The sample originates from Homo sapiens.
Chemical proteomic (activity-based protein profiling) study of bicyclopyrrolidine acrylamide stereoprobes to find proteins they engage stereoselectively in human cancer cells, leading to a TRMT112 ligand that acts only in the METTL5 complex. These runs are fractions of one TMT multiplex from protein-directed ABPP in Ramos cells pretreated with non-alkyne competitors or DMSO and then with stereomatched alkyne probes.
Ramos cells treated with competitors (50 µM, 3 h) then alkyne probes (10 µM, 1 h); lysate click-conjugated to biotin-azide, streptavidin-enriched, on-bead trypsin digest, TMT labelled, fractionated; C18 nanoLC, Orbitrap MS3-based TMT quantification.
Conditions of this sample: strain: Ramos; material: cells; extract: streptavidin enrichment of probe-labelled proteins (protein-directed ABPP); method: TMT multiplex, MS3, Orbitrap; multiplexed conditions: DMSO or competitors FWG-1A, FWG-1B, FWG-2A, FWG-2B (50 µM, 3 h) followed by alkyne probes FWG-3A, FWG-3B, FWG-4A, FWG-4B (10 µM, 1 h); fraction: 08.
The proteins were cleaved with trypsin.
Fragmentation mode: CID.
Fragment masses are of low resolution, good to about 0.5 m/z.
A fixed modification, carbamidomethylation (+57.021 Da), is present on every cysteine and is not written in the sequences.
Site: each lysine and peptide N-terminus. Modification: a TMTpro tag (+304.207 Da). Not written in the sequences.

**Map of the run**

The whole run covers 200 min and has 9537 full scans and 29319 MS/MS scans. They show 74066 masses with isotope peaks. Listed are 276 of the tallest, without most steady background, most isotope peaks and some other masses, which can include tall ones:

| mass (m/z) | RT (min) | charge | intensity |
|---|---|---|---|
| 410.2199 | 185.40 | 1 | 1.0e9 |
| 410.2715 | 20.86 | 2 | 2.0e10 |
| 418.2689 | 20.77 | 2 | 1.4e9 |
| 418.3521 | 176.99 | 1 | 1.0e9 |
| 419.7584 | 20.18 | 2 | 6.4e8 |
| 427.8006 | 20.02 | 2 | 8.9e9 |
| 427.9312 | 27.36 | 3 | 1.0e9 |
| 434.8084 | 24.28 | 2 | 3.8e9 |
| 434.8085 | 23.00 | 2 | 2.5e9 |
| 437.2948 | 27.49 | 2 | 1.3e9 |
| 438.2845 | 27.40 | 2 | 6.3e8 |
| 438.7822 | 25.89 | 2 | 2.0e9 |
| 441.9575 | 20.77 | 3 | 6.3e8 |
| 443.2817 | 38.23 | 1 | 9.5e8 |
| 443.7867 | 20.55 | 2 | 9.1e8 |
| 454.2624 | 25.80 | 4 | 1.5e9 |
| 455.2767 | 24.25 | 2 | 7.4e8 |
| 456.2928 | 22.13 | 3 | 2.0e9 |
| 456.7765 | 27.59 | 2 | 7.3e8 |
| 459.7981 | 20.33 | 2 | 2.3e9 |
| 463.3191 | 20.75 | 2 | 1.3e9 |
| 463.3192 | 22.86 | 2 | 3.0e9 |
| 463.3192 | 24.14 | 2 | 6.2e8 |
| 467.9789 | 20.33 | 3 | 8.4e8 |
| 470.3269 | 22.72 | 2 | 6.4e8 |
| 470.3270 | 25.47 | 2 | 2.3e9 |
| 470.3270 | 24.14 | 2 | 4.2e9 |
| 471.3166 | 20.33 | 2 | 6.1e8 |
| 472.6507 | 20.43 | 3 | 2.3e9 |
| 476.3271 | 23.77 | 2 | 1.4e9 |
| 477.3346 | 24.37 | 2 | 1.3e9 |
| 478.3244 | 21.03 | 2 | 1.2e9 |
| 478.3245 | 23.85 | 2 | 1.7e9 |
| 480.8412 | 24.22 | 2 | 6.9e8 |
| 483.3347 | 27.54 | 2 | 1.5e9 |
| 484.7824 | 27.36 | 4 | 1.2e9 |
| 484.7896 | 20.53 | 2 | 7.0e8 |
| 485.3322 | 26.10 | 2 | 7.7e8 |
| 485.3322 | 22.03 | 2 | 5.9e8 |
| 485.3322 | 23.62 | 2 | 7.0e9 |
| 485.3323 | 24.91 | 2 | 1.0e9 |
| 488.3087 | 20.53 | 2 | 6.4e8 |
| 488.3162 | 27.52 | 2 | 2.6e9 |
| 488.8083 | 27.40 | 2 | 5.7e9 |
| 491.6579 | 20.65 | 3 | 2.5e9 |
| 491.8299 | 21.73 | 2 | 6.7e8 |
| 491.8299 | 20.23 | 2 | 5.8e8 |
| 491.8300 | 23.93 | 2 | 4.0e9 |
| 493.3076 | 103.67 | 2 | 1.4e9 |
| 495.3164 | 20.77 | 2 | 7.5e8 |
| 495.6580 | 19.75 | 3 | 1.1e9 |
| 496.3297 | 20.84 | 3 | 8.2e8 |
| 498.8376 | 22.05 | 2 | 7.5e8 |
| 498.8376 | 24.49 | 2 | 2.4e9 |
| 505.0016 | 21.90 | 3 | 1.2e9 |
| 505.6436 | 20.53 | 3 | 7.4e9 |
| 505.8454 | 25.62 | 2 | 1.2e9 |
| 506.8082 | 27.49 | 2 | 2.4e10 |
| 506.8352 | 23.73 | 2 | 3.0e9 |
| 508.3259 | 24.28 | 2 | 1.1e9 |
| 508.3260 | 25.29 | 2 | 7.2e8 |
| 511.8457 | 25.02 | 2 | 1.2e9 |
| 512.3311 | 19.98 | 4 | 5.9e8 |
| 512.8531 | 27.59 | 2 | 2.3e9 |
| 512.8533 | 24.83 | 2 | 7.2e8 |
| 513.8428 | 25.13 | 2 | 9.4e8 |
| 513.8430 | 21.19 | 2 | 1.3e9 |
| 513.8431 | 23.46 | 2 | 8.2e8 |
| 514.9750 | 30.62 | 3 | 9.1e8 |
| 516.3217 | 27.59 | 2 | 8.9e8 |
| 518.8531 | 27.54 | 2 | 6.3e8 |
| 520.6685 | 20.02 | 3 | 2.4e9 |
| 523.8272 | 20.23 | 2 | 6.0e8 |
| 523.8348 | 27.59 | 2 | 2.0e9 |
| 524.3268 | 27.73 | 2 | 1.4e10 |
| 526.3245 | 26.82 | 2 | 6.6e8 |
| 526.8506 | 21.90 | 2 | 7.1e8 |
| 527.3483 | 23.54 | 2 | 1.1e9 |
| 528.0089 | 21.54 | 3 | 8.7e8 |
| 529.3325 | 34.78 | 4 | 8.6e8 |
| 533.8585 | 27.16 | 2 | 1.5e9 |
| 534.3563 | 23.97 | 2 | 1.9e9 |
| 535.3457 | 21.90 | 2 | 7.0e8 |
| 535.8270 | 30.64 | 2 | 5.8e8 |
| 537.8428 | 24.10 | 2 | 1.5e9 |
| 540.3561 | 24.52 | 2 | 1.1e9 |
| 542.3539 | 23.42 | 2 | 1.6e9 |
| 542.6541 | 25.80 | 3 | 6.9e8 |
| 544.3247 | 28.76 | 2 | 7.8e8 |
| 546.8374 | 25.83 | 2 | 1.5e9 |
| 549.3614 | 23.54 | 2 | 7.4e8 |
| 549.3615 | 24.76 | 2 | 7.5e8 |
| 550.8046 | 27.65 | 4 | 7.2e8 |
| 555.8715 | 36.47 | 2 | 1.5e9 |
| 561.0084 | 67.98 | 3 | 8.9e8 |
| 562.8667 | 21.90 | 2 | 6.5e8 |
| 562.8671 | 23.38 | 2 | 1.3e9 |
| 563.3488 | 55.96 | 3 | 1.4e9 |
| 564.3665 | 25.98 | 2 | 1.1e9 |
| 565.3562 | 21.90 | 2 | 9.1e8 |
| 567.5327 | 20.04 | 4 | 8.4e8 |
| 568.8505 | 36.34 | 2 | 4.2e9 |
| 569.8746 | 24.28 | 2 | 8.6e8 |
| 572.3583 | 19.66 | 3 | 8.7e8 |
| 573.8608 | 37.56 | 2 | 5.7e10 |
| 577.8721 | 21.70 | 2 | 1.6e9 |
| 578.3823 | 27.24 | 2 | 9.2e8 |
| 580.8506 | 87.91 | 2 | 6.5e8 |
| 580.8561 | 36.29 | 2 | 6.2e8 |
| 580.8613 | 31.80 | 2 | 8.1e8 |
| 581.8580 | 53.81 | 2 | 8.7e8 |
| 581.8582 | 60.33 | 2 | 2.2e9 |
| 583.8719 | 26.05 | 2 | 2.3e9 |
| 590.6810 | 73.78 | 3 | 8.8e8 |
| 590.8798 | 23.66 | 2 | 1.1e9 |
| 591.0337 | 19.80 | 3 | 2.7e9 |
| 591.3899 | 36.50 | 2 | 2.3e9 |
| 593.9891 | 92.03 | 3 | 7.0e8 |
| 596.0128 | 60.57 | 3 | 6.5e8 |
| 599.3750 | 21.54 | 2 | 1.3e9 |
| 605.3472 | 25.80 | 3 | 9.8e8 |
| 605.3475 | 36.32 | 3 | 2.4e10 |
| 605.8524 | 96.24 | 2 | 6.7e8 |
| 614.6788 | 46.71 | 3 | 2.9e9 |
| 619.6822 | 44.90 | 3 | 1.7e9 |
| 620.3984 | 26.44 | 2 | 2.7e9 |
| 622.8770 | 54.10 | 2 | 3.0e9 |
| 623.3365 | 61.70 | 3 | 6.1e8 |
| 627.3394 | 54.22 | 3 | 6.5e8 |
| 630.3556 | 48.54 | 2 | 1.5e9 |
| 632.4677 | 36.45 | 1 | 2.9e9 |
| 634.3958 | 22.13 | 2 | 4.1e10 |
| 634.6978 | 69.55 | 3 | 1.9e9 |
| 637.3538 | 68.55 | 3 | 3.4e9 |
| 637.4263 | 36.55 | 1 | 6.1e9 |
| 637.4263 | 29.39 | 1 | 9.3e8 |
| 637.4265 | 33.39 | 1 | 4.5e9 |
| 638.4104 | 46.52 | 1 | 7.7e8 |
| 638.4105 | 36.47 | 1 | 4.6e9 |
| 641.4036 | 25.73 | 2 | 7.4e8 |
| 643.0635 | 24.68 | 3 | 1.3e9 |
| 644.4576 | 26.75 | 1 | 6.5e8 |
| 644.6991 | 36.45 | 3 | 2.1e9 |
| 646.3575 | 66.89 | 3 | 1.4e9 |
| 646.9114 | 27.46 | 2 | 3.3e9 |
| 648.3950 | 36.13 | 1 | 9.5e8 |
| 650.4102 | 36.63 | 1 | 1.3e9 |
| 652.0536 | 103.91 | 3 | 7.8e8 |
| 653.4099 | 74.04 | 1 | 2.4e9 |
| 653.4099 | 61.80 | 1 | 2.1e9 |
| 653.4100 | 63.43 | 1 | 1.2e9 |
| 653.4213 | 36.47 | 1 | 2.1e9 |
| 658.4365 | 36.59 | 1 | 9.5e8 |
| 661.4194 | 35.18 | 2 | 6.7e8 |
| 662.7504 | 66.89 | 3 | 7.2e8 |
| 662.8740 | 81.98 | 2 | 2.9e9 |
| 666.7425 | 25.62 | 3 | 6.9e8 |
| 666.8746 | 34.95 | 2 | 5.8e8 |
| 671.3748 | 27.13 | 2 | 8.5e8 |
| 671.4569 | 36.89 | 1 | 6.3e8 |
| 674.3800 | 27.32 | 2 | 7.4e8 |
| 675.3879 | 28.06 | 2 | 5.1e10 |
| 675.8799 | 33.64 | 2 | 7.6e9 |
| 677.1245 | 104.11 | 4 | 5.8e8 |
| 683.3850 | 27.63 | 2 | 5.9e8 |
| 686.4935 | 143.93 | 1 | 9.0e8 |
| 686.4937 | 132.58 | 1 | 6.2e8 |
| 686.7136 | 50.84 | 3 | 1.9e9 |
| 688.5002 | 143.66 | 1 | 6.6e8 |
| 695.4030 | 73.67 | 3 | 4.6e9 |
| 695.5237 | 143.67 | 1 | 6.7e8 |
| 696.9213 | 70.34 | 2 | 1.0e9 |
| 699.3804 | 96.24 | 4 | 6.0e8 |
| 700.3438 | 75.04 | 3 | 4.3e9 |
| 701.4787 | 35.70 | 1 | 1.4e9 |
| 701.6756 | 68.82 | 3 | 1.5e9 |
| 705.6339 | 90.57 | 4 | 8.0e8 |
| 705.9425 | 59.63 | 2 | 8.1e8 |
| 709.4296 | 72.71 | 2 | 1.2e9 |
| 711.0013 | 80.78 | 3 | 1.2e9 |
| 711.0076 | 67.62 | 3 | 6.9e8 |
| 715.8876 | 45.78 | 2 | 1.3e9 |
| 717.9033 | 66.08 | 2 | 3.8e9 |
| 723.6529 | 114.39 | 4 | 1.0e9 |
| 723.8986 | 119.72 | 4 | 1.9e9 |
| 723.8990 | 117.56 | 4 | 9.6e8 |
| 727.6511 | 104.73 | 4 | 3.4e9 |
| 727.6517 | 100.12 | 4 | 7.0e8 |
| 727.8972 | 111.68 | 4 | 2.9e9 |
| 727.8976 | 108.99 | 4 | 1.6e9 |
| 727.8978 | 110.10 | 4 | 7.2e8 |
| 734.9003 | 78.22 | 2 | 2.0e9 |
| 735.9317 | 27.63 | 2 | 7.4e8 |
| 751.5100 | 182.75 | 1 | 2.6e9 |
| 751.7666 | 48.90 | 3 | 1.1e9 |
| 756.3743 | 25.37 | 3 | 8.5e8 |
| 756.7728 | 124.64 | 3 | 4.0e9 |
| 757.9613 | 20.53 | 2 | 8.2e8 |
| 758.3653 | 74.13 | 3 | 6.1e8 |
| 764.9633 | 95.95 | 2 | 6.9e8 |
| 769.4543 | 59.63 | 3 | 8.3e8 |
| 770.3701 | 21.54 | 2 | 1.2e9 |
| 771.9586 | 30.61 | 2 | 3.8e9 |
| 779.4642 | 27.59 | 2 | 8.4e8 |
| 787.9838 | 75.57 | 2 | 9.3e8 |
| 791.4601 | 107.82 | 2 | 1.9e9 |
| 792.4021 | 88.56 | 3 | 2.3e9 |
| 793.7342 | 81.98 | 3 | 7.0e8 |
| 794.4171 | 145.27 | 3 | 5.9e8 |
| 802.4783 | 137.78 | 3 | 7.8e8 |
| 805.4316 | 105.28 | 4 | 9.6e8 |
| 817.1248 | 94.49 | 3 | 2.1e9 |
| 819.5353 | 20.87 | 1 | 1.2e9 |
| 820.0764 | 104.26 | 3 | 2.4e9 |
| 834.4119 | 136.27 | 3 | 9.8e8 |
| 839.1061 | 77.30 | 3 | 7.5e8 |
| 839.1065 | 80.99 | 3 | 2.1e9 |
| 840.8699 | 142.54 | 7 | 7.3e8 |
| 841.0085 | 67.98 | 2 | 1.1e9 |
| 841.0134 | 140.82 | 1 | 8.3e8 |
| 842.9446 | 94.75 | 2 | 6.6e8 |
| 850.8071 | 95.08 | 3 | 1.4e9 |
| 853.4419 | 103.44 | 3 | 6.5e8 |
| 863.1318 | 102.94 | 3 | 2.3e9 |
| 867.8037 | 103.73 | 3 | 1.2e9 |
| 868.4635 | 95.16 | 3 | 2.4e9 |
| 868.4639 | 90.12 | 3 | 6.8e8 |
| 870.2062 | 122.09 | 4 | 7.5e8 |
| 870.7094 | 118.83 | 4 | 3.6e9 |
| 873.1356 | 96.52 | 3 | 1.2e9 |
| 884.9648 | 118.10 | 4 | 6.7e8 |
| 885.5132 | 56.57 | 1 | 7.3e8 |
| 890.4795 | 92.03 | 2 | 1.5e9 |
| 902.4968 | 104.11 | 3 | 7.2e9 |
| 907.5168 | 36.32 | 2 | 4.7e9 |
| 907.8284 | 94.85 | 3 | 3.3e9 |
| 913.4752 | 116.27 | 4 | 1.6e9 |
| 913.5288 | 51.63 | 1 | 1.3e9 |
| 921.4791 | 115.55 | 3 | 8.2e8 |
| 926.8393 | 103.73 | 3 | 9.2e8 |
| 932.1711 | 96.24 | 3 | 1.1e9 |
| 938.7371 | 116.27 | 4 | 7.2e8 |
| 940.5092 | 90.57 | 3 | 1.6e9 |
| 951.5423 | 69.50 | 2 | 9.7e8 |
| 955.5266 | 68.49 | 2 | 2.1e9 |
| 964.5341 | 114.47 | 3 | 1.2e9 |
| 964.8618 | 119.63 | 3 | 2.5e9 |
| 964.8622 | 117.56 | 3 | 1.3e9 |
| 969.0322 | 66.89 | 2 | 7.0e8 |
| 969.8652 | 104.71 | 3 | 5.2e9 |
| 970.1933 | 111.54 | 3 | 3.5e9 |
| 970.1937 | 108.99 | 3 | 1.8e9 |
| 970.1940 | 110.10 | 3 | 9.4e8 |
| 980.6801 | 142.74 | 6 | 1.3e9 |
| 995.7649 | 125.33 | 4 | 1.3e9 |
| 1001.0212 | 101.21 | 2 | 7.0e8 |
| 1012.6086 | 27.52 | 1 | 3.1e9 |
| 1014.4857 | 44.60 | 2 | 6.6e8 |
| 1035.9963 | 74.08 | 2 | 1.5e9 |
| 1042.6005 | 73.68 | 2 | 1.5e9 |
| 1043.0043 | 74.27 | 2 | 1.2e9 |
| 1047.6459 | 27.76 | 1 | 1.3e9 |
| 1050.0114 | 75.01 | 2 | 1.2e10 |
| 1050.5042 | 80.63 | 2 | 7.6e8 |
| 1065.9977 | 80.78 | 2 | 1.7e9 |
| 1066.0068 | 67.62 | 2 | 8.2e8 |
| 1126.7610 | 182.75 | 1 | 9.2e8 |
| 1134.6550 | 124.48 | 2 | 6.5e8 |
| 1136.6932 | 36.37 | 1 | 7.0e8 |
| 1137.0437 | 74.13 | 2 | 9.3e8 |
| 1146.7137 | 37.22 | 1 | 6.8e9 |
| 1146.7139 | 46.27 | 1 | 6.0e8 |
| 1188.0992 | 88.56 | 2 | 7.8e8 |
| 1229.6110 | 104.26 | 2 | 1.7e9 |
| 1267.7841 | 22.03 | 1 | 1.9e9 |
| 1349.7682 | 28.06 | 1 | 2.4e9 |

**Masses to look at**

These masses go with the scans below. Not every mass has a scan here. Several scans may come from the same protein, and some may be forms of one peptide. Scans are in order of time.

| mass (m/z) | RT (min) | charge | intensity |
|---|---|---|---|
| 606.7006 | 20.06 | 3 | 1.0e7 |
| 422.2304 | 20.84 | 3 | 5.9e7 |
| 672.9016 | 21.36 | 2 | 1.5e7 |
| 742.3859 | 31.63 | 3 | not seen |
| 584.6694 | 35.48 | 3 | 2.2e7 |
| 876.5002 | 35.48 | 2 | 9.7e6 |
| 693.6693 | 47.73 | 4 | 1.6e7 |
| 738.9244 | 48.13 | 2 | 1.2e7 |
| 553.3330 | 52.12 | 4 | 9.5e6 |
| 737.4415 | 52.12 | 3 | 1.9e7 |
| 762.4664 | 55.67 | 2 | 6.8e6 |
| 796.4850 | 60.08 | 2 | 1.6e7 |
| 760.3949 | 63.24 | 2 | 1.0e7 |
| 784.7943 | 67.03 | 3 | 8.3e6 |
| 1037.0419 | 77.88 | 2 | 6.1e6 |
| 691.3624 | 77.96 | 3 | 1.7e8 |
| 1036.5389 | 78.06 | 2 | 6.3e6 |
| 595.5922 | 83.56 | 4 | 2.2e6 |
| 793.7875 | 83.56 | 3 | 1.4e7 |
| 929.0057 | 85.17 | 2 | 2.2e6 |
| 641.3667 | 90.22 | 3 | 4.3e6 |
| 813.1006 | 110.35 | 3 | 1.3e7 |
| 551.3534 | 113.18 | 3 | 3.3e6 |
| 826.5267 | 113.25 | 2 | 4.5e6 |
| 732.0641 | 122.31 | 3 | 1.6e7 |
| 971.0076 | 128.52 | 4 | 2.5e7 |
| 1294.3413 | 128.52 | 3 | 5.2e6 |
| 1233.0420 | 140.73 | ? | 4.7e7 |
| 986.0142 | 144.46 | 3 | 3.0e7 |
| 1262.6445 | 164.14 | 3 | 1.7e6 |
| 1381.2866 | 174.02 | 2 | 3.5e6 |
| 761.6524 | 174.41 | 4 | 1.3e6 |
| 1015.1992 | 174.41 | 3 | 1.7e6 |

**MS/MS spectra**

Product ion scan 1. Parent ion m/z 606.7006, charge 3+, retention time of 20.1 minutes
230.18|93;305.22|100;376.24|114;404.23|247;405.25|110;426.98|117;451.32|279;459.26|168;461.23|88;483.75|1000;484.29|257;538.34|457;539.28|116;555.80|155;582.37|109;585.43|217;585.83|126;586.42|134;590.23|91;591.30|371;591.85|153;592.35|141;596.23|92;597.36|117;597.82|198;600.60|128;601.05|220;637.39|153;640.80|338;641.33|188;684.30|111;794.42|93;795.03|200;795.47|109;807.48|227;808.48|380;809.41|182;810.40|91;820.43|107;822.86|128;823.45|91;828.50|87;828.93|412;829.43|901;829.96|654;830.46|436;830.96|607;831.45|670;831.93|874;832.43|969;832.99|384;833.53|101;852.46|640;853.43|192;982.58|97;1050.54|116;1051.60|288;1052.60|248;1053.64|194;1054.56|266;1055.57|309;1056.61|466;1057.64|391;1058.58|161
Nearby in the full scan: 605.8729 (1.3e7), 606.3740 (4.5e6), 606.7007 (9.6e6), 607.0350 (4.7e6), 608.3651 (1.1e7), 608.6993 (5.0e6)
Marked peaks: 426.98 y6 2+; 451.32 y1; 483.75 b3 2+; 538.34 y2; 539.28 y2 13C; 555.80 b5 2+; 591.30 b6 2+; 601.05 prec-H2O 3+; 637.39 y3; 640.80 b7 2+; 684.30 b8 2+; 795.47 y5; 852.46 y6; 853.43 y6 13C
Best hit: KNDGSAVSK, 99%

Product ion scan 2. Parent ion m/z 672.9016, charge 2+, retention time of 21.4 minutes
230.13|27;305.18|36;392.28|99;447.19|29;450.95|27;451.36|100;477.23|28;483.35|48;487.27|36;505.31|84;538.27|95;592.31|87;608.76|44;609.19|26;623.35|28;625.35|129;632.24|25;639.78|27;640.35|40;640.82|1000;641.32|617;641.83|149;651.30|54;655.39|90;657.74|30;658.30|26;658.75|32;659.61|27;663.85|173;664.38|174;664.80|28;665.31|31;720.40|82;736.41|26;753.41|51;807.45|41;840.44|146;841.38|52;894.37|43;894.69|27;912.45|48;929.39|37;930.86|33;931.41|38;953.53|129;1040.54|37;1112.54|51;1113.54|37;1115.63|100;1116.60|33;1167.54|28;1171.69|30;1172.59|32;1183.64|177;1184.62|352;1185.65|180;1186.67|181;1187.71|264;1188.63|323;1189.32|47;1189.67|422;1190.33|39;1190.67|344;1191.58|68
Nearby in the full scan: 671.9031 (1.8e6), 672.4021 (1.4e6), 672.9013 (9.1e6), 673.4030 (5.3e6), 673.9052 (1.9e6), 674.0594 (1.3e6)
Marked peaks: 392.28 b1; 451.36 y1; 487.27 b2-H2O; 505.31 b2; 538.27 y2; 592.31 b3; 625.35 y3; 663.85 prec-H2O 2+; 720.40 b4; 736.41 y4-NH3; 753.41 y4; 807.45 b5; 840.44 y5; 841.38 y5 13C; 894.37 b6; 953.53 y6
Best hit: SLSQSSK, 99%

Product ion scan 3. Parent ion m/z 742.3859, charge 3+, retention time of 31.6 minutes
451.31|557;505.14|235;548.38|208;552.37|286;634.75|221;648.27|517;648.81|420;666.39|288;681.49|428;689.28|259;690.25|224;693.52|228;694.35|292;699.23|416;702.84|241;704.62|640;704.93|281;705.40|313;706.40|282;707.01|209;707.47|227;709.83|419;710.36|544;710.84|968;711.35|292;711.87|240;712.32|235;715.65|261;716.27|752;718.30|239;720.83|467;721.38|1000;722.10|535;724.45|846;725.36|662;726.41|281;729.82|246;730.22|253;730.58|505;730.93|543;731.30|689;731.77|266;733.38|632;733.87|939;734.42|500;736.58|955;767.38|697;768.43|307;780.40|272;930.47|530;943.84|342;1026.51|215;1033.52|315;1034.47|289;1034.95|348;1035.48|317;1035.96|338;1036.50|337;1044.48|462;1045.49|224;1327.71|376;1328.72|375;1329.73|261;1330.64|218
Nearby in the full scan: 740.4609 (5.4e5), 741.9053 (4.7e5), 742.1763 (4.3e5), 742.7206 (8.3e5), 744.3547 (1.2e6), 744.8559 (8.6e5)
Marked peaks: 451.31 y1; 552.37 y2; 648.27 b8 2+; 666.39 y3; 729.82 b9 2+; 730.58 y9 2+; 736.58 prec-H2O 3+; 767.38 y4; 768.43 y4 13C; 780.40 b10 2+; 930.47 y5; 1026.51 b6-H2O; 1044.48 b6; 1045.49 b6 13C
Best hit: YAVQYDNHYTNTK, 99%

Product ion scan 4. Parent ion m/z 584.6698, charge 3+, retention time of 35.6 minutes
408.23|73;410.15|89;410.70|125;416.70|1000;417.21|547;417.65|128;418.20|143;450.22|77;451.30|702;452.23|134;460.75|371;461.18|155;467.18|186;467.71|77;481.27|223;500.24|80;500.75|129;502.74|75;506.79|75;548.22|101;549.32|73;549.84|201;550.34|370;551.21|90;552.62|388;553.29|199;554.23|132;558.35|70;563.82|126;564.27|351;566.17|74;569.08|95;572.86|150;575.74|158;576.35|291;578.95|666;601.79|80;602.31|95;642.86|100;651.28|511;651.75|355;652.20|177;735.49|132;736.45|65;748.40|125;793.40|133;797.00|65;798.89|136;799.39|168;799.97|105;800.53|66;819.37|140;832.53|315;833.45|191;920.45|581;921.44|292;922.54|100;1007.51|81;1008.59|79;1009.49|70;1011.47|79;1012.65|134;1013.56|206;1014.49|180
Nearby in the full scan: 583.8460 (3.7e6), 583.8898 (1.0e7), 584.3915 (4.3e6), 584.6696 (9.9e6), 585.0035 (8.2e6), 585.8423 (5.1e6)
Marked peaks: 410.15 b5 2+; 416.70 y5 2+; 451.30 y1; 452.23 y1 13C; 460.75 b6 2+; 467.18 y6 2+; 500.24 b7-H2O 2+; 502.74 y7 2+; 550.34 y2; 551.21 y2 13C; 552.62 y8 2+; 578.95 prec-H2O 3+; 601.79 b9 2+; 651.28 b10 2+; 735.49 y4; 736.45 y4 13C; 748.40 b4; 819.37 b5; 832.53 y5; 833.45 y5 13C; 920.45 b6; 921.44 b6 13C
Best hit: CPSVATPGQVK, 99%

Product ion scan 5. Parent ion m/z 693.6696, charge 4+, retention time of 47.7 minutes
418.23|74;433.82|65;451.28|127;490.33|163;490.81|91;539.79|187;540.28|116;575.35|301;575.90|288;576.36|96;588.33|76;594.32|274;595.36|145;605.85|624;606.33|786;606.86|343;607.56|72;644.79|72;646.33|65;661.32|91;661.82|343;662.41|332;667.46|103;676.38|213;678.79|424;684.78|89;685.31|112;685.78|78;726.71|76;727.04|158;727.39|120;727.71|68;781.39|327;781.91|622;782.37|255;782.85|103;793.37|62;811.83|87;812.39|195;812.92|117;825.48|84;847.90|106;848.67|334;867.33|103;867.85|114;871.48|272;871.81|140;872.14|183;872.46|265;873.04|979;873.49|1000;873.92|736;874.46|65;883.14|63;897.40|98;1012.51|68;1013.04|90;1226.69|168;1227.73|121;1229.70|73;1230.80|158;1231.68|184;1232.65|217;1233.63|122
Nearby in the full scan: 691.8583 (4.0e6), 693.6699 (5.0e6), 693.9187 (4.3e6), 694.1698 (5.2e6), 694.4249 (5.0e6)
Marked peaks: 433.82 b2 2+; 490.33 b3 2+; 539.79 b4 2+; 575.35 b5 2+; 594.32 y5; 606.33 y8 2+; 727.04 b12 3+; 781.91 b9 2+; 812.39 y12 2+; 825.48 b10 2+; 847.90 y13 2+; 873.49 b11 2+; 897.40 y14 2+; 1229.70 b6-NH3
Best hit: EKIVAPISDSPKPPPQR, 95%

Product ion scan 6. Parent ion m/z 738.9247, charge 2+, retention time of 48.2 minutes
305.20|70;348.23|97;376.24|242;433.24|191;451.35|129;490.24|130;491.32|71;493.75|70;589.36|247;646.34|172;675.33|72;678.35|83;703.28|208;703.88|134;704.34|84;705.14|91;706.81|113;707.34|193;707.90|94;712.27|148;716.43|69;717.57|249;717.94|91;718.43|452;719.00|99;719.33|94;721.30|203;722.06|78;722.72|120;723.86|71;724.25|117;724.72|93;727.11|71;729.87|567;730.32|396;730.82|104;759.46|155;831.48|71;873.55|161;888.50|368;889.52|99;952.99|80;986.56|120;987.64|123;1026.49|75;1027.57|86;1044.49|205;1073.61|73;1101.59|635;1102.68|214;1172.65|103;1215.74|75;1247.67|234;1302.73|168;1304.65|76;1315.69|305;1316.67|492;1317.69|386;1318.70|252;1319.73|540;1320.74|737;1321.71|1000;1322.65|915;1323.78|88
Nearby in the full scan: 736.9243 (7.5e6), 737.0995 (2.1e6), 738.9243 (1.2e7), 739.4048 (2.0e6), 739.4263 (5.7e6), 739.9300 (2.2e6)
Marked peaks: 348.23 a1; 376.24 b1; 433.24 b2; 490.24 b3; 589.36 b4; 646.34 b5; 718.43 y7; 729.87 prec-H2O 2+; 759.46 b6; 831.48 y8; 873.55 b7; 888.50 y9; 889.52 y9 13C; 986.56 b8; 987.64 y10; 1026.49 y11-H2O; 1027.57 y11-NH3; 1044.49 y11; 1073.61 b9; 1101.59 y12; 1102.68 y12 13C; 1215.74 b11; 1302.73 b12
Best hit: AGGVGLNLSAASR, 99%

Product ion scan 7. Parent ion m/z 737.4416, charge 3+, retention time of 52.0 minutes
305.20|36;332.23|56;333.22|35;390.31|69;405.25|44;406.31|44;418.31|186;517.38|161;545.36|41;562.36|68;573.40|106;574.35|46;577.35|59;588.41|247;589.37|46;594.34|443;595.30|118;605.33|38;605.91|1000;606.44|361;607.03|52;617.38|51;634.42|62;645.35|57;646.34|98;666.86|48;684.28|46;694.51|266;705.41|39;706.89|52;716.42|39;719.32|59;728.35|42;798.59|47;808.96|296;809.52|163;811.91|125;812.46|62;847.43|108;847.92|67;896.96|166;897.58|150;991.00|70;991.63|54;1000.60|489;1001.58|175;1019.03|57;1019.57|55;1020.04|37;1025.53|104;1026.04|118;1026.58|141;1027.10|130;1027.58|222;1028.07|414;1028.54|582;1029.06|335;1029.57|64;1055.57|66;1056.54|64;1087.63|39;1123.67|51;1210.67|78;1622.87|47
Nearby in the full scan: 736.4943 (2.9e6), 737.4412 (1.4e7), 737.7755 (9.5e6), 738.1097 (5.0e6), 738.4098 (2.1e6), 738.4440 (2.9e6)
Relative to scan 5, the neutral mass is about 561.35 Da lighter. Shared peaks include scan 5's y5, y8 2+, y12 2+ and y13 2+.
Marked peaks: 390.31 a1; 418.31 b1; 517.38 b2; 562.36 y7 2+; 577.35 y5-NH3; 588.41 b3; 589.37 b3 13C; 594.34 y5; 595.30 y5 13C; 605.91 y8 2+; 706.89 y10 2+; 798.59 b5; 808.96 b10 2+; 811.91 y12 2+; 847.43 y13 2+; 896.96 y14 2+ or b12-H2O 2+; 1000.60 b7; 1001.58 b7 13C; 1026.58 y6; 1087.63 b8; 1123.67 y7; 1210.67 y8; 1622.87 y12
Best hit: IVAPISDSPKPPPQR, 99%

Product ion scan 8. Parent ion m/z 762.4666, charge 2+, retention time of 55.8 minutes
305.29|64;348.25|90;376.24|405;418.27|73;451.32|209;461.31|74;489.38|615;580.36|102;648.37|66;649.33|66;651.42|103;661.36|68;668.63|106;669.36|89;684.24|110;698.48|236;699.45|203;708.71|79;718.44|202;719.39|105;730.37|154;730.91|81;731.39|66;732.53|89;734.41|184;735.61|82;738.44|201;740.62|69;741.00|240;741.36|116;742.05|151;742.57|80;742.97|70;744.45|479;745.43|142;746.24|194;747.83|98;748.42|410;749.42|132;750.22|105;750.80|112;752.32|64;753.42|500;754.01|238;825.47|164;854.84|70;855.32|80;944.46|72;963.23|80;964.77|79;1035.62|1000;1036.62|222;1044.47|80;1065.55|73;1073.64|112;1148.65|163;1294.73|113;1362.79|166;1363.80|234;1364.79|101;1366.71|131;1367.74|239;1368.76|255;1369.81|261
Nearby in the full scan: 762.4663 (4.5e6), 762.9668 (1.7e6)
Marked peaks: 348.25 a1; 376.24 b1; 451.32 y1; 461.31 a2; 489.38 b2; 580.36 y2; 651.42 y3; 738.44 y4; 753.42 prec-H2O 2+; 825.47 y5; 944.46 b7; 1035.62 y7; 1036.62 y7 13C; 1073.64 b8; 1148.65 y8
Best hit: ALPLSSAEK, 99%

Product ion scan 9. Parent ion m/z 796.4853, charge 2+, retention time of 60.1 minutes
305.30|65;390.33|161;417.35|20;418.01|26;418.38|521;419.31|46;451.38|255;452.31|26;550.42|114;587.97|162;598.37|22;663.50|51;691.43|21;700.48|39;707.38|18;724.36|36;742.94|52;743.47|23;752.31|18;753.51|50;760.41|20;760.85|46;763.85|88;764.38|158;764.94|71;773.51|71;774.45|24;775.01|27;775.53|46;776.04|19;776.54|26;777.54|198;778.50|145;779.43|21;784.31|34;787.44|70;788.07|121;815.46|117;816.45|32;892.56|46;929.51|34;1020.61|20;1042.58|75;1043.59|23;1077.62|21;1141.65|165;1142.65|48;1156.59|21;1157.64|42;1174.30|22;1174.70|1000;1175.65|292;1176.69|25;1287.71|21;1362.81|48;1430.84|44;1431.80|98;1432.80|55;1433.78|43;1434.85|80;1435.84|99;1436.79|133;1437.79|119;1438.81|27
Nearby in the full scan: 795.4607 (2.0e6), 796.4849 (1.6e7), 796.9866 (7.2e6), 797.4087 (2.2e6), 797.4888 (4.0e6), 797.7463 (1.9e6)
Marked peaks: 390.33 a1; 418.38 b1; 419.31 b1 13C; 451.38 y1; 452.31 y1 13C; 550.42 y2; 587.97 y8 2+; 663.50 y3; 700.48 b4; 777.54 y4; 815.46 b5; 816.45 b5 13C; 892.56 y5; 929.51 b6; 1020.61 y6; 1042.58 b7; 1043.59 b7 13C; 1077.62 y7; 1141.65 b8; 1142.65 b8 13C; 1156.59 y8-H2O; 1157.64 y8-NH3; 1174.70 y8; 1175.65 y8 13C
Best hit: LPGQDNLVK, 99%

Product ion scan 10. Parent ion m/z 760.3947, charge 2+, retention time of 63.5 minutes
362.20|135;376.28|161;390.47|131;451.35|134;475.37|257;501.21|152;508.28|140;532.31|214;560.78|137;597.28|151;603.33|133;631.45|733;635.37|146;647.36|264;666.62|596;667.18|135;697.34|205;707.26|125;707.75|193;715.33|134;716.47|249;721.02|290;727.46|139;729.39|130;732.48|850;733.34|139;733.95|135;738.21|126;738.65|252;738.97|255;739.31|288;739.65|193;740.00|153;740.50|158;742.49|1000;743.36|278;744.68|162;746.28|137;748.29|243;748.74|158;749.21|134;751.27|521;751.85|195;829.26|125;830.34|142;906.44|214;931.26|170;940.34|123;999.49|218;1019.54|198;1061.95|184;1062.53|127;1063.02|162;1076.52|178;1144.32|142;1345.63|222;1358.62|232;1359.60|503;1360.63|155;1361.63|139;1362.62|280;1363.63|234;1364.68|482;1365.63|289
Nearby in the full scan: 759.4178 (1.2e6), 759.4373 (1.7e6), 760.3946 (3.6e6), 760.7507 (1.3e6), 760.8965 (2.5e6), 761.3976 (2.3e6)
Marked peaks: 376.28 b1; 501.21 y5; 597.28 y6-NH3; 715.33 a4; 751.27 prec-H2O 2+; 906.44 b5; 940.34 y8; 1019.54 b6; 1076.52 b7; 1144.32 y10; 1345.63 b10
Best hit: AGFYYIGPGDR, 90%

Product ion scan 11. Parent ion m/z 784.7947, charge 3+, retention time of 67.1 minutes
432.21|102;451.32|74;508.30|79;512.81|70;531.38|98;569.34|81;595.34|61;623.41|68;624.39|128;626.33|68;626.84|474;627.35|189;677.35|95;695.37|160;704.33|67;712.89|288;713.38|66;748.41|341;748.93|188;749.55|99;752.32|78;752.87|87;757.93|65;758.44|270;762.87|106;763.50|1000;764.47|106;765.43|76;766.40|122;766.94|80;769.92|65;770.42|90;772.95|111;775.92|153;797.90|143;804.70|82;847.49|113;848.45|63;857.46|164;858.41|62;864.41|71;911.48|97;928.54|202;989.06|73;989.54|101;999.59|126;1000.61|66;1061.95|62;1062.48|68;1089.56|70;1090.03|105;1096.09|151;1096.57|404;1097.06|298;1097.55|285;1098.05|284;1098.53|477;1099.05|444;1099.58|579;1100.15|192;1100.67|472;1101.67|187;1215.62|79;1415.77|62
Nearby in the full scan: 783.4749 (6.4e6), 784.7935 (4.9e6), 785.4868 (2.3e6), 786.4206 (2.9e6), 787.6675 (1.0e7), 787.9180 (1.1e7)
Marked peaks: 432.21 y4; 512.81 b4 2+; 531.38 y5; 569.34 b5 2+; 626.84 b6 2+; 677.35 b7 2+; 712.89 b8 2+; 748.41 b9 2+; 758.44 y7; 772.95 y15 2+; 797.90 b10 2+; 847.49 b11 2+; 857.46 y8; 858.41 y8 13C; 911.48 b12 2+ or y9-NH3; 928.54 y9; 989.06 y16 2+; 999.59 y10; 1000.61 y10 13C; 1090.03 b16 2+; 1215.62 y12; 1415.77 y14
Best hit: AKESLDTAAVVQVGISR, 99%

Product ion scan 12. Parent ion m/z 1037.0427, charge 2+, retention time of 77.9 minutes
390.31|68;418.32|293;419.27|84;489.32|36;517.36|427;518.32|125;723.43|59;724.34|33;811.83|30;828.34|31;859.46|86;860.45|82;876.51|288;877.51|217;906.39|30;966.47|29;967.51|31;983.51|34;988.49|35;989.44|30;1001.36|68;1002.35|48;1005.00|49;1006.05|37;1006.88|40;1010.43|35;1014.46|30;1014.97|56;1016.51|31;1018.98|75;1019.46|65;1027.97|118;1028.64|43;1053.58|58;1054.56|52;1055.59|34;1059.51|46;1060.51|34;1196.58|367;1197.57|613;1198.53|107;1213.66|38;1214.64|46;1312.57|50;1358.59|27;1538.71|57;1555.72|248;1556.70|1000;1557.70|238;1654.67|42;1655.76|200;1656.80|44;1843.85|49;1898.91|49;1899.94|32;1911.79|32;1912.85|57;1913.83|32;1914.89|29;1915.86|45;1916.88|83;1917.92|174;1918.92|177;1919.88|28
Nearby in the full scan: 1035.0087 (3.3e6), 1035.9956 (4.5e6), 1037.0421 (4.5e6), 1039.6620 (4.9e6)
Marked peaks: 390.31 a1; 418.32 b1; 419.27 b1 13C; 489.32 a2; 517.36 b2; 518.32 b2 13C; 859.46 y7; 876.51 b5; 988.49 y8; 1059.51 y9; 1060.51 y9 13C; 1196.58 y10; 1213.66 b8; 1538.71 y13-NH3; 1555.72 y13; 1654.67 y14
Best hit: LVPFDHAESTYGLYR selected as M+1, 99%

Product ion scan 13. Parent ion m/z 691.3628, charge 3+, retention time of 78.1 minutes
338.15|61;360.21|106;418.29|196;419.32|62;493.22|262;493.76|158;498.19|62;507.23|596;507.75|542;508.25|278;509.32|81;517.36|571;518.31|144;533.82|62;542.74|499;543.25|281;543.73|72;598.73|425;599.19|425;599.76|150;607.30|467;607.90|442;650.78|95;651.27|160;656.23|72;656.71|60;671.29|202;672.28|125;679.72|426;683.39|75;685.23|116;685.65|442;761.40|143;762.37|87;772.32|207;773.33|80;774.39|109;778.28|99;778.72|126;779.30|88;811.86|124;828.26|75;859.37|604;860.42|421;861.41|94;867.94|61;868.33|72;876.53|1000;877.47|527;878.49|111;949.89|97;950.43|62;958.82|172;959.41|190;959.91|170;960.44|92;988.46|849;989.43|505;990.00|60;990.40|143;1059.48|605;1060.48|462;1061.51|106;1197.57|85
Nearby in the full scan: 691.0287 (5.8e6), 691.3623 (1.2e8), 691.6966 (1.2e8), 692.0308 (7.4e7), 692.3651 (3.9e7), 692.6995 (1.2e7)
Marked peaks: 338.15 y2; 418.29 b1; 419.32 b1 13C; 507.23 b6 2+; 508.25 y4; 509.32 y4 13C; 517.36 b2; 518.31 b2 13C; 533.82 b7-H2O 2+; 542.74 b7 2+; 599.19 y10 2+; 607.30 b8 2+; 651.27 b9 2+; 656.23 y11 2+; 671.29 y5; 685.65 prec-H2O 3+; 761.40 b4; 762.37 b4 13C; 772.32 y6; 773.33 y6 13C; 778.72 y13 2+; 811.86 b12 2+; 859.37 y7; 860.42 y7 13C; 867.94 b13 2+; 876.53 b5; 877.47 b5 13C; 949.89 b14 2+; 988.46 y8; 989.43 y8 13C; 1059.48 y9; 1060.48 y9 13C
Best hit: LVPFDHAESTYGLYR, 99%

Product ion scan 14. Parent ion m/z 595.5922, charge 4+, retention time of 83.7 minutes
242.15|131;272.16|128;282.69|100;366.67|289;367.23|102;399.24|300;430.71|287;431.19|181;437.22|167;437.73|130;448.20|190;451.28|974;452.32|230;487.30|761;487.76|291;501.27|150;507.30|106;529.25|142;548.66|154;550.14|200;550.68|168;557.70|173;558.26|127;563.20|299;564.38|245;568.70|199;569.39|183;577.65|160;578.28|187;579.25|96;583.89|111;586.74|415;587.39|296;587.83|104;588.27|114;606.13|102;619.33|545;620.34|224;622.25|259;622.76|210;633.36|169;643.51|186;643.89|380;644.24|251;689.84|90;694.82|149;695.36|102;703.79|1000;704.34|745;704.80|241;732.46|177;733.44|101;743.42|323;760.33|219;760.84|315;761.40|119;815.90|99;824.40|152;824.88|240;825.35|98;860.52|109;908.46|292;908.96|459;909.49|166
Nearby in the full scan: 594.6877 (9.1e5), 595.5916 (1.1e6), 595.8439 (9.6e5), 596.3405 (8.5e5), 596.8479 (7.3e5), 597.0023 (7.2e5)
Marked peaks: 451.28 y1; 452.32 y1 13C; 619.33 b4; 620.34 b4 13C; 622.25 y8 2+; 633.36 b9 2+; 689.84 b10 2+; 703.79 y9 2+; 732.46 b5; 733.44 b5 13C; 760.84 y10 2+; 824.40 y11 2+; 860.52 b6; 908.96 b14 2+
Best hit: GTGVIQLYEIQHGDLK, 99%

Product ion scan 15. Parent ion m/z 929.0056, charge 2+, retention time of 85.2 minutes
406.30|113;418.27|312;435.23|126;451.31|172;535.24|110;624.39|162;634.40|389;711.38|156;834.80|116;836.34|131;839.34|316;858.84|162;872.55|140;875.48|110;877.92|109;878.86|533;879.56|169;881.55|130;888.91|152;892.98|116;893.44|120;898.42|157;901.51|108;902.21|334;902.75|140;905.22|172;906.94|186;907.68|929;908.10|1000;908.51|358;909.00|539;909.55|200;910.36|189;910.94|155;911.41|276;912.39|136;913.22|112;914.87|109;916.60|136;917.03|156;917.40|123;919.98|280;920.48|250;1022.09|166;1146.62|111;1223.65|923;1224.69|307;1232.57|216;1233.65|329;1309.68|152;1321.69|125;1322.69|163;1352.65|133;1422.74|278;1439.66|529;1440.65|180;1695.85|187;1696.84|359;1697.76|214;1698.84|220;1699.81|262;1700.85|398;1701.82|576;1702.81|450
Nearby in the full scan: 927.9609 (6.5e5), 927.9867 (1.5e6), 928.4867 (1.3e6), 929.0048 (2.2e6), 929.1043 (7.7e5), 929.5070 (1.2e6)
Marked peaks: 418.27 b1; 435.23 y3; 634.40 b3; 711.38 y5; 839.34 y6; 919.98 prec-H2O 2+; 1146.62 b8; 1223.65 y10; 1224.69 y10 13C; 1309.68 b9; 1352.65 y11; 1422.74 b10; 1439.66 y12; 1440.65 y12 13C
Best hit: LSEPSSLQYLPYR, 99%

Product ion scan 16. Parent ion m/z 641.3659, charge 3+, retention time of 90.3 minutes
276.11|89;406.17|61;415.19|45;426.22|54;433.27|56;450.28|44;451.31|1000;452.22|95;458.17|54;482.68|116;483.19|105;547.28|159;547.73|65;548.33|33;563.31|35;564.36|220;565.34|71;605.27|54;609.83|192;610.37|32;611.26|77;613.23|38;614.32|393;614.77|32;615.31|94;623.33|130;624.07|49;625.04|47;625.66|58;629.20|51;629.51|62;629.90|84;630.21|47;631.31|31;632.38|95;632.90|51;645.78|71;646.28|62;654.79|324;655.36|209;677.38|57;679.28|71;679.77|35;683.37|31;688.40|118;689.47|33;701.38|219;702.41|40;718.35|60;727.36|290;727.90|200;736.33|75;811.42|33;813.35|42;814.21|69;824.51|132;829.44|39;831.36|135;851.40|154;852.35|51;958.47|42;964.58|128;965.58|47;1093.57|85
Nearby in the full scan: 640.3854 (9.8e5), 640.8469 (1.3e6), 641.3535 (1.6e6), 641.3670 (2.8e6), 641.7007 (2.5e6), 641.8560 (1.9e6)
Marked peaks: 415.19 y4 2+; 426.22 b5 2+; 451.31 y1; 452.22 y1 13C; 482.68 b6 2+; 547.28 b7 2+; 614.32 y2; 654.79 b9 2+; 683.37 y3-H2O; 688.40 b4; 689.47 b4 13C; 701.38 y3; 702.41 y3 13C; 727.36 b10-H2O 2+; 811.42 y4-H2O; 829.44 y4; 851.40 b5; 852.35 b5 13C; 958.47 y5; 964.58 b6; 965.58 b6 13C; 1093.57 b7
Best hit: QALAYLEQSYK, 99%

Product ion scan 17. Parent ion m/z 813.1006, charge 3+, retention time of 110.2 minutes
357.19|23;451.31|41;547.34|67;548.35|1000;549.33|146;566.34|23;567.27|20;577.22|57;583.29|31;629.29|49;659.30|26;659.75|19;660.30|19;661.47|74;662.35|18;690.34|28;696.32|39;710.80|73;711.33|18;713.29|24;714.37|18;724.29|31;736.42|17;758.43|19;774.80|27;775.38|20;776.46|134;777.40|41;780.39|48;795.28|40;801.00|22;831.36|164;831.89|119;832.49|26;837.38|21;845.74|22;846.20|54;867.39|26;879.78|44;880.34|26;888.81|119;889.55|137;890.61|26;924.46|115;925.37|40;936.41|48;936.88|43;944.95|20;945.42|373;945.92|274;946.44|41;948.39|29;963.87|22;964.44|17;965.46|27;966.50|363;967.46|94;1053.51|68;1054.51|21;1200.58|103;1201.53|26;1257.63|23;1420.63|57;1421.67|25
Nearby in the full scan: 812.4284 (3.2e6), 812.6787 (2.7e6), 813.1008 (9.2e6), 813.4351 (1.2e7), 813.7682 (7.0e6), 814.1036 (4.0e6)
Marked peaks: 451.31 y1; 547.34 b2-NH3; 548.35 y2; 549.33 y2 13C; 629.29 b9 2+; 661.47 y3; 710.80 b10 2+; 774.80 b11 2+; 776.46 y4; 777.40 y4 13C; 780.39 b4; 831.36 b12 2+; 867.39 b5; 888.81 b13 2+; 889.55 y5; 890.61 y5 13C; 936.41 b14-H2O 2+; 945.42 b14 2+; 948.39 b6-H2O; 966.50 b6; 967.46 b6 13C; 1053.51 b7; 1054.51 b7 13C; 1200.58 b8; 1201.53 b8 13C; 1257.63 b9; 1420.63 b10; 1421.67 b10 13C
Best hit: MQDTSVSFGYQLDLPK, 99%

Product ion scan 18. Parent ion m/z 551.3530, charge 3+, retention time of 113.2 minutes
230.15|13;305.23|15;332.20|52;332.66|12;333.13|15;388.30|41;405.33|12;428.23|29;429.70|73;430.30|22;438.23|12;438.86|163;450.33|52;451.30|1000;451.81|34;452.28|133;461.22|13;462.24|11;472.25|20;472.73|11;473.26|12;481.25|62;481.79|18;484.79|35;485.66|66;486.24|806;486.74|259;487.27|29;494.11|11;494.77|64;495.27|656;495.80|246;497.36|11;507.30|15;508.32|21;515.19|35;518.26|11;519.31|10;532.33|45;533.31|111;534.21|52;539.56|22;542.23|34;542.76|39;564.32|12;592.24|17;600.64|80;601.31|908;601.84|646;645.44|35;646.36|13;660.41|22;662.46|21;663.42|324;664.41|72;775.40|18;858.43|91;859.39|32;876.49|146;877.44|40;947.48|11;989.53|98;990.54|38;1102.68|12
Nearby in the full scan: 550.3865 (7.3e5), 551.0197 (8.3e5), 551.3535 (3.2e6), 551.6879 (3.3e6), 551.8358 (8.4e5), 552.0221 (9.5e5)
Marked peaks: 332.20 y3 2+; 388.30 b4 2+; 429.70 b5-H2O 2+; 438.86 b5 2+; 451.30 y1; 486.24 b6-H2O 2+; 495.27 b6 2+; 532.33 y2-H2O; 533.31 y2-NH3; 534.21 y2-NH3 13C; 542.76 b7-H2O 2+; 601.31 b8 2+; 645.44 y3-H2O; 646.36 y3-H2O 13C; 660.41 b3; 663.42 y3; 664.41 y3 13C; 858.43 b5-H2O; 859.39 b5-H2O 13C; 876.49 b5; 989.53 b6; 990.54 b6 13C; 1102.68 b7
Best hit: ELIDTILVK, 95%

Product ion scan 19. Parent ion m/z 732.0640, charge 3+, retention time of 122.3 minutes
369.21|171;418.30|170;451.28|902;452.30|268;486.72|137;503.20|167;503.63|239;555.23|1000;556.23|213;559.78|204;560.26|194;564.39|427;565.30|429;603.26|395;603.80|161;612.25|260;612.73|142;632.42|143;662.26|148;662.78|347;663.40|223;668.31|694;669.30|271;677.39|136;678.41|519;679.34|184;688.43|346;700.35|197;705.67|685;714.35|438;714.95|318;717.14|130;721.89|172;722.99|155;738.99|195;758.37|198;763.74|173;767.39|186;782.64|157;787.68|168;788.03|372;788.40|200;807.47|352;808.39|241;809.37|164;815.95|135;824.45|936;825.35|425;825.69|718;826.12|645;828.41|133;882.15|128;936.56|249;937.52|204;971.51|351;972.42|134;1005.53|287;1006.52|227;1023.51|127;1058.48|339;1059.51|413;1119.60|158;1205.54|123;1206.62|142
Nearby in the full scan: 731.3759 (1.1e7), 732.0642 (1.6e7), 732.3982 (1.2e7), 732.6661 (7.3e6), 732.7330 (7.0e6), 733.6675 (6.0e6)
Marked peaks: 369.21 y3; 418.30 b1; 486.72 y9 2+; 555.23 y5; 556.23 y5 13C; 565.30 b2; 612.25 b8 2+; 668.31 y6; 669.30 y6 13C; 678.41 b3; 679.34 b3 13C; 714.35 b10 2+; 767.39 y7; 807.47 b4; 824.45 y8; 825.35 y8 13C; 936.56 b5; 971.51 y9; 972.42 y9 13C; 1005.53 b6-H2O; 1006.52 b6-H2O 13C; 1023.51 b6; 1058.48 y10
Best hit: IFLEESLSFGVLGEHGR, 99%

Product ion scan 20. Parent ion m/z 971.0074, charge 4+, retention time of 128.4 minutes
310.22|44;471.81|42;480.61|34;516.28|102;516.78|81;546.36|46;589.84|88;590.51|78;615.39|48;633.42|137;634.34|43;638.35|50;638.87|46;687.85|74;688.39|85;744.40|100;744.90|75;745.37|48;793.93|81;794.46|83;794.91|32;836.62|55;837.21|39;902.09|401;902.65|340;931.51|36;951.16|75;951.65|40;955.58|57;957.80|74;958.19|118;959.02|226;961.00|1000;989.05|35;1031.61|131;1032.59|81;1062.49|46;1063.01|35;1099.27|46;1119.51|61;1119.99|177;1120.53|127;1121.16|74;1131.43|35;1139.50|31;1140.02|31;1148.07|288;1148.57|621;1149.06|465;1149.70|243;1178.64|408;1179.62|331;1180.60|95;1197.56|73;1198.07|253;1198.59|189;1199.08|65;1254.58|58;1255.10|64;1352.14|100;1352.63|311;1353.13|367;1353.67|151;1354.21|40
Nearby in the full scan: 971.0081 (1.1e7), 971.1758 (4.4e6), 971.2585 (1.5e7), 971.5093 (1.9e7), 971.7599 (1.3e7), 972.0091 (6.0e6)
Marked peaks: 516.28 b7 2+; 546.36 b2; 589.84 b8 2+; 633.42 b3; 634.34 b3 13C; 836.62 y24 3+; 902.09 y26 3+; 1031.61 b7; 1032.59 b7 13C; 1119.99 y21 2+; 1148.07 y22 2+; 1178.64 b8; 1179.62 b8 13C; 1198.07 y23 2+; 1352.63 y26 2+
Best hit: QLSPTEAFPVLVGDM[+15.9949]DNSGSLNAQVIHQLGPGLR, 90%

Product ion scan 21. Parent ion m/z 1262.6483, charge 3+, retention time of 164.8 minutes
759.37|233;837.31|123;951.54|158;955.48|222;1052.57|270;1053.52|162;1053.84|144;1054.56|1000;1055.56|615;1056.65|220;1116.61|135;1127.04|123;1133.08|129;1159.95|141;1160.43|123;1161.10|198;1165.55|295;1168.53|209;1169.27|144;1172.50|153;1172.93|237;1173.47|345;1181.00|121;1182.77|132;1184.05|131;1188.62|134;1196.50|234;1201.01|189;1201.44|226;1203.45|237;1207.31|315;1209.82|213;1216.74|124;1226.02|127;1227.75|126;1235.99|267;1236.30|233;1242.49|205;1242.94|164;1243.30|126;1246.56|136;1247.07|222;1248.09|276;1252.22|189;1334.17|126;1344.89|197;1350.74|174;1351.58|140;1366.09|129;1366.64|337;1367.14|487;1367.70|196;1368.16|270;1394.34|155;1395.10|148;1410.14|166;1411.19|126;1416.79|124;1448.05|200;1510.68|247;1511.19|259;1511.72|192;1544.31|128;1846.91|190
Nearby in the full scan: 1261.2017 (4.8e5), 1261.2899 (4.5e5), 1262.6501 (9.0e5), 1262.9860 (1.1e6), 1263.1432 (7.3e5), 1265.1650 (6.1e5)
Marked peaks: 759.37 b4; 837.31 y5; 951.54 y6 or b14 2+; 955.48 b6; 1052.57 y7; 1053.52 y7 13C; 1054.56 b7; 1055.56 b7 13C; 1165.55 y8; 1181.00 y18 2+; 1247.07 b19 2+; 1350.74 y10; 1351.58 y10 13C; 1366.64 y21 2+; 1367.14 b21 2+; 1510.68 y11
Best hit: DLPEPVVPWSQYEGFLLCGQLTNADEAK selected as M+1, 90%

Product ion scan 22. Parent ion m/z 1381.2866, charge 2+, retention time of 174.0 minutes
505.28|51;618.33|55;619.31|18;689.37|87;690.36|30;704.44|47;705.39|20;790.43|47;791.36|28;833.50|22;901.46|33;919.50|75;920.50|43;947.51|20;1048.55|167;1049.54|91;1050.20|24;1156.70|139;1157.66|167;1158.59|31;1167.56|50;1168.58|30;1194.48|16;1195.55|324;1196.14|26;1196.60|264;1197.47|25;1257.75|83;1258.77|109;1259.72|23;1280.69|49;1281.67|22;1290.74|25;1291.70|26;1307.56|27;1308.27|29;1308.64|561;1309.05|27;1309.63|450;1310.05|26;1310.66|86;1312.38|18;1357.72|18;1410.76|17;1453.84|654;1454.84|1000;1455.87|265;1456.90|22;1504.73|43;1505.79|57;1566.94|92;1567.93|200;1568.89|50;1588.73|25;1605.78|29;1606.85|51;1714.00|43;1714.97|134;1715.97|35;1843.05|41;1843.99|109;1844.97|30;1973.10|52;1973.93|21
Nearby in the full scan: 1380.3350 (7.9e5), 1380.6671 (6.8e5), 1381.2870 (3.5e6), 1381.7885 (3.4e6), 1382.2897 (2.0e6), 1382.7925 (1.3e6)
Marked peaks: 505.28 b2; 618.33 b3; 619.31 b3 13C; 689.37 b4; 690.36 b4 13C; 704.44 y6; 705.39 y6 13C; 790.43 b5; 791.36 b5 13C; 833.50 y7; 901.46 b6-H2O; 919.50 b6; 920.50 b6 13C; 1048.55 b7; 1049.54 b7 13C; 1156.70 y10; 1167.56 a8; 1195.55 b8; 1257.75 y11; 1280.69 a9; 1290.74 b9-H2O; 1291.70 b9-NH3; 1308.64 b9; 1453.84 y13; 1504.73 b11; 1566.94 y14; 1605.78 b12; 1714.00 y15; 1843.05 y16
Best hit: AELATEEFLPVTPILEGFVILR, 99%

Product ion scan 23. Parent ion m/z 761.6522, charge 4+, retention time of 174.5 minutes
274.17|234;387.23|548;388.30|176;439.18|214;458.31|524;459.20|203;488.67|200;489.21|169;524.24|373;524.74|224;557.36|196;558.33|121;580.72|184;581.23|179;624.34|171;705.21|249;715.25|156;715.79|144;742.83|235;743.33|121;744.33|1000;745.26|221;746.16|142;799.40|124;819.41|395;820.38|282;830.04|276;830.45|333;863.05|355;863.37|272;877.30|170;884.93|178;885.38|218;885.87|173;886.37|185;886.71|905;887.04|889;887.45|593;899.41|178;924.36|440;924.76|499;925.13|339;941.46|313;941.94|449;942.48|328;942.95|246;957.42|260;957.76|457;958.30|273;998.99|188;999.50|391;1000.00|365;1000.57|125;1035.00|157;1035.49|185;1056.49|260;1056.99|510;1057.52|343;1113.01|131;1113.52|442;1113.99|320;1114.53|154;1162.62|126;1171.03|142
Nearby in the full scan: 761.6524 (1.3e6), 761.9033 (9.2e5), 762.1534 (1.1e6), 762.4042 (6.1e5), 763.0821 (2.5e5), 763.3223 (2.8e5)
Marked peaks: 274.17 y2; 387.23 y3; 388.30 y3 13C; 458.31 y4; 459.20 y4 13C; 524.24 y9 2+ or b8 2+; 557.36 y5; 742.83 y13 2+; 799.40 y14 2+; 819.41 y7; 877.30 b6; 885.38 b15 2+; 899.41 y16 2+; 941.94 b16 2+; 942.48 y17 2+; 998.99 y18 2+ or b17 2+; 1035.00 y19 2+; 1056.99 b18 2+; 1113.52 b19 2+; 1162.62 y10; 1171.03 b20 2+
Best hit: DDEAAAVALSSLIHALDDLDM[+15.9949]VAIVR, 99%

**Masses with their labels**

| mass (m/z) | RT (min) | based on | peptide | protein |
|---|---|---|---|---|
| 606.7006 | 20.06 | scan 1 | KNDGSAVSK | RBBP6 |
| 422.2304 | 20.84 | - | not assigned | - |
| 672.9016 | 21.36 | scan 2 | SLSQSSK | RBBP6 |
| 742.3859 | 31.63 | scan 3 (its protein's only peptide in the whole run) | YAVQYDNHYTNTK | DUS2 (rests on one peptide) |
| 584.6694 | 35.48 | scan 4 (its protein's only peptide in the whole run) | CPSVATPGQVK | RNF14 (rests on one peptide) |
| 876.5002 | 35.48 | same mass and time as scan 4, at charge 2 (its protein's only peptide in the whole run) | CPSVATPGQVK | RNF14 (rests on one peptide) |
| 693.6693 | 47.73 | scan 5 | EKIVAPISDSPKPPPQR | PGLS |
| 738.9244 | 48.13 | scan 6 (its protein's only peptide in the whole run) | AGGVGLNLSAASR | HLTF (rests on one peptide) |
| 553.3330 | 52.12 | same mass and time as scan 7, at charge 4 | IVAPISDSPKPPPQR | PGLS |
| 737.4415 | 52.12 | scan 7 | IVAPISDSPKPPPQR | PGLS |
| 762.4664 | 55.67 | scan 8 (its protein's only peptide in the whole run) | ALPLSSAEK | DICER1 (rests on one peptide) |
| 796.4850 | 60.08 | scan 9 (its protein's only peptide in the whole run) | LPGQDNLVK | ARHGAP25 (rests on one peptide) |
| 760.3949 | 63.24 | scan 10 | AGFYYIGPGDR | BIRC2 (or a close relative) |
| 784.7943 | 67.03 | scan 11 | AKESLDTAAVVQVGISR | RBBP6 |
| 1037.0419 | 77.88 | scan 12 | LVPFDHAESTYGLYR selected as M+1 | PGLS |
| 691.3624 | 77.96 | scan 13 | LVPFDHAESTYGLYR | PGLS |
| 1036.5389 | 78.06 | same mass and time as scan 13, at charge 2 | LVPFDHAESTYGLYR | PGLS |
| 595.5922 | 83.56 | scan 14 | GTGVIQLYEIQHGDLK | DNAAF10 |
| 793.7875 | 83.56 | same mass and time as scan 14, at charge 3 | GTGVIQLYEIQHGDLK | DNAAF10 |
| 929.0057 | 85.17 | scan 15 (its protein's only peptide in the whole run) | LSEPSSLQYLPYR | HMGCR (rests on one peptide) |
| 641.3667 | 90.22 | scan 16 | QALAYLEQSYK | NUP93 |
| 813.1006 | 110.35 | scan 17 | MQDTSVSFGYQLDLPK | TOMM40 |
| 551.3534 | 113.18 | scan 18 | ELIDTILVK | BIRC2 (or a close relative) |
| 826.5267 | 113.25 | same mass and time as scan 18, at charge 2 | ELIDTILVK | BIRC2 (or a close relative) |
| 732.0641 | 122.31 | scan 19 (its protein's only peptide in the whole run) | IFLEESLSFGVLGEHGR | SPTLC1 (rests on one peptide) |
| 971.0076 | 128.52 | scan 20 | QLSPTEAFPVLVGDM[+15.9949]DNSGSLNAQVIHQLGPGLR | TOMM40 |
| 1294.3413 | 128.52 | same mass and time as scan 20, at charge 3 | QLSPTEAFPVLVGDM[+15.9949]DNSGSLNAQVIHQLGPGLR | TOMM40 |
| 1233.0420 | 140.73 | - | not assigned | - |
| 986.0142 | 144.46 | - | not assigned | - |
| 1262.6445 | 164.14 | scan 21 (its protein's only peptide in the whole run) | DLPEPVVPWSQYEGFLLCGQLTNADEAK selected as M+1 | ARHGAP25 (rests on one peptide) |
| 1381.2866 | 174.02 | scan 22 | AELATEEFLPVTPILEGFVILR | PSMD2 |
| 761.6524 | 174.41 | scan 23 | DDEAAAVALSSLIHALDDLDM[+15.9949]VAIVR | XRCC5 |
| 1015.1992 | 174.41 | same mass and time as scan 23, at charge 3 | DDEAAAVALSSLIHALDDLDM[+15.9949]VAIVR | XRCC5 |

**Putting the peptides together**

- Scans 1, 2 and 11: 3 peptides of E3 ubiquitin-protein ligase RBBP6 (RBBP6, Q7Z6E9). These scans cover residues 1022-1030, 1442-1448 and 1673-1689 of its 1792 residues.
- Scans 5, 7, 12 and 13: 3 peptides of 6-phosphogluconolactonase (PGLS, O95336). These scans cover residues 82-96 and 169-185 of its 258 residues.
- Scans 9 and 21: 2 peptides of Rho GTPase-activating protein 25 (ARHGAP25, P42331). These scans cover residues 200-208 and 241-268 of its 645 residues.
- Scans 10 and 18: 2 peptides of Baculoviral IAP repeat-containing protein 2 (BIRC2, Q13490). These scans cover residues 207-217 and 508-516 of its 618 residues. Each could also come from a close relative.
- Scans 17 and 20: 2 peptides of Mitochondrial import receptor subunit TOM40 homolog (TOMM40, O96008). These scans cover residues 140-173 and 294-309 of its 361 residues.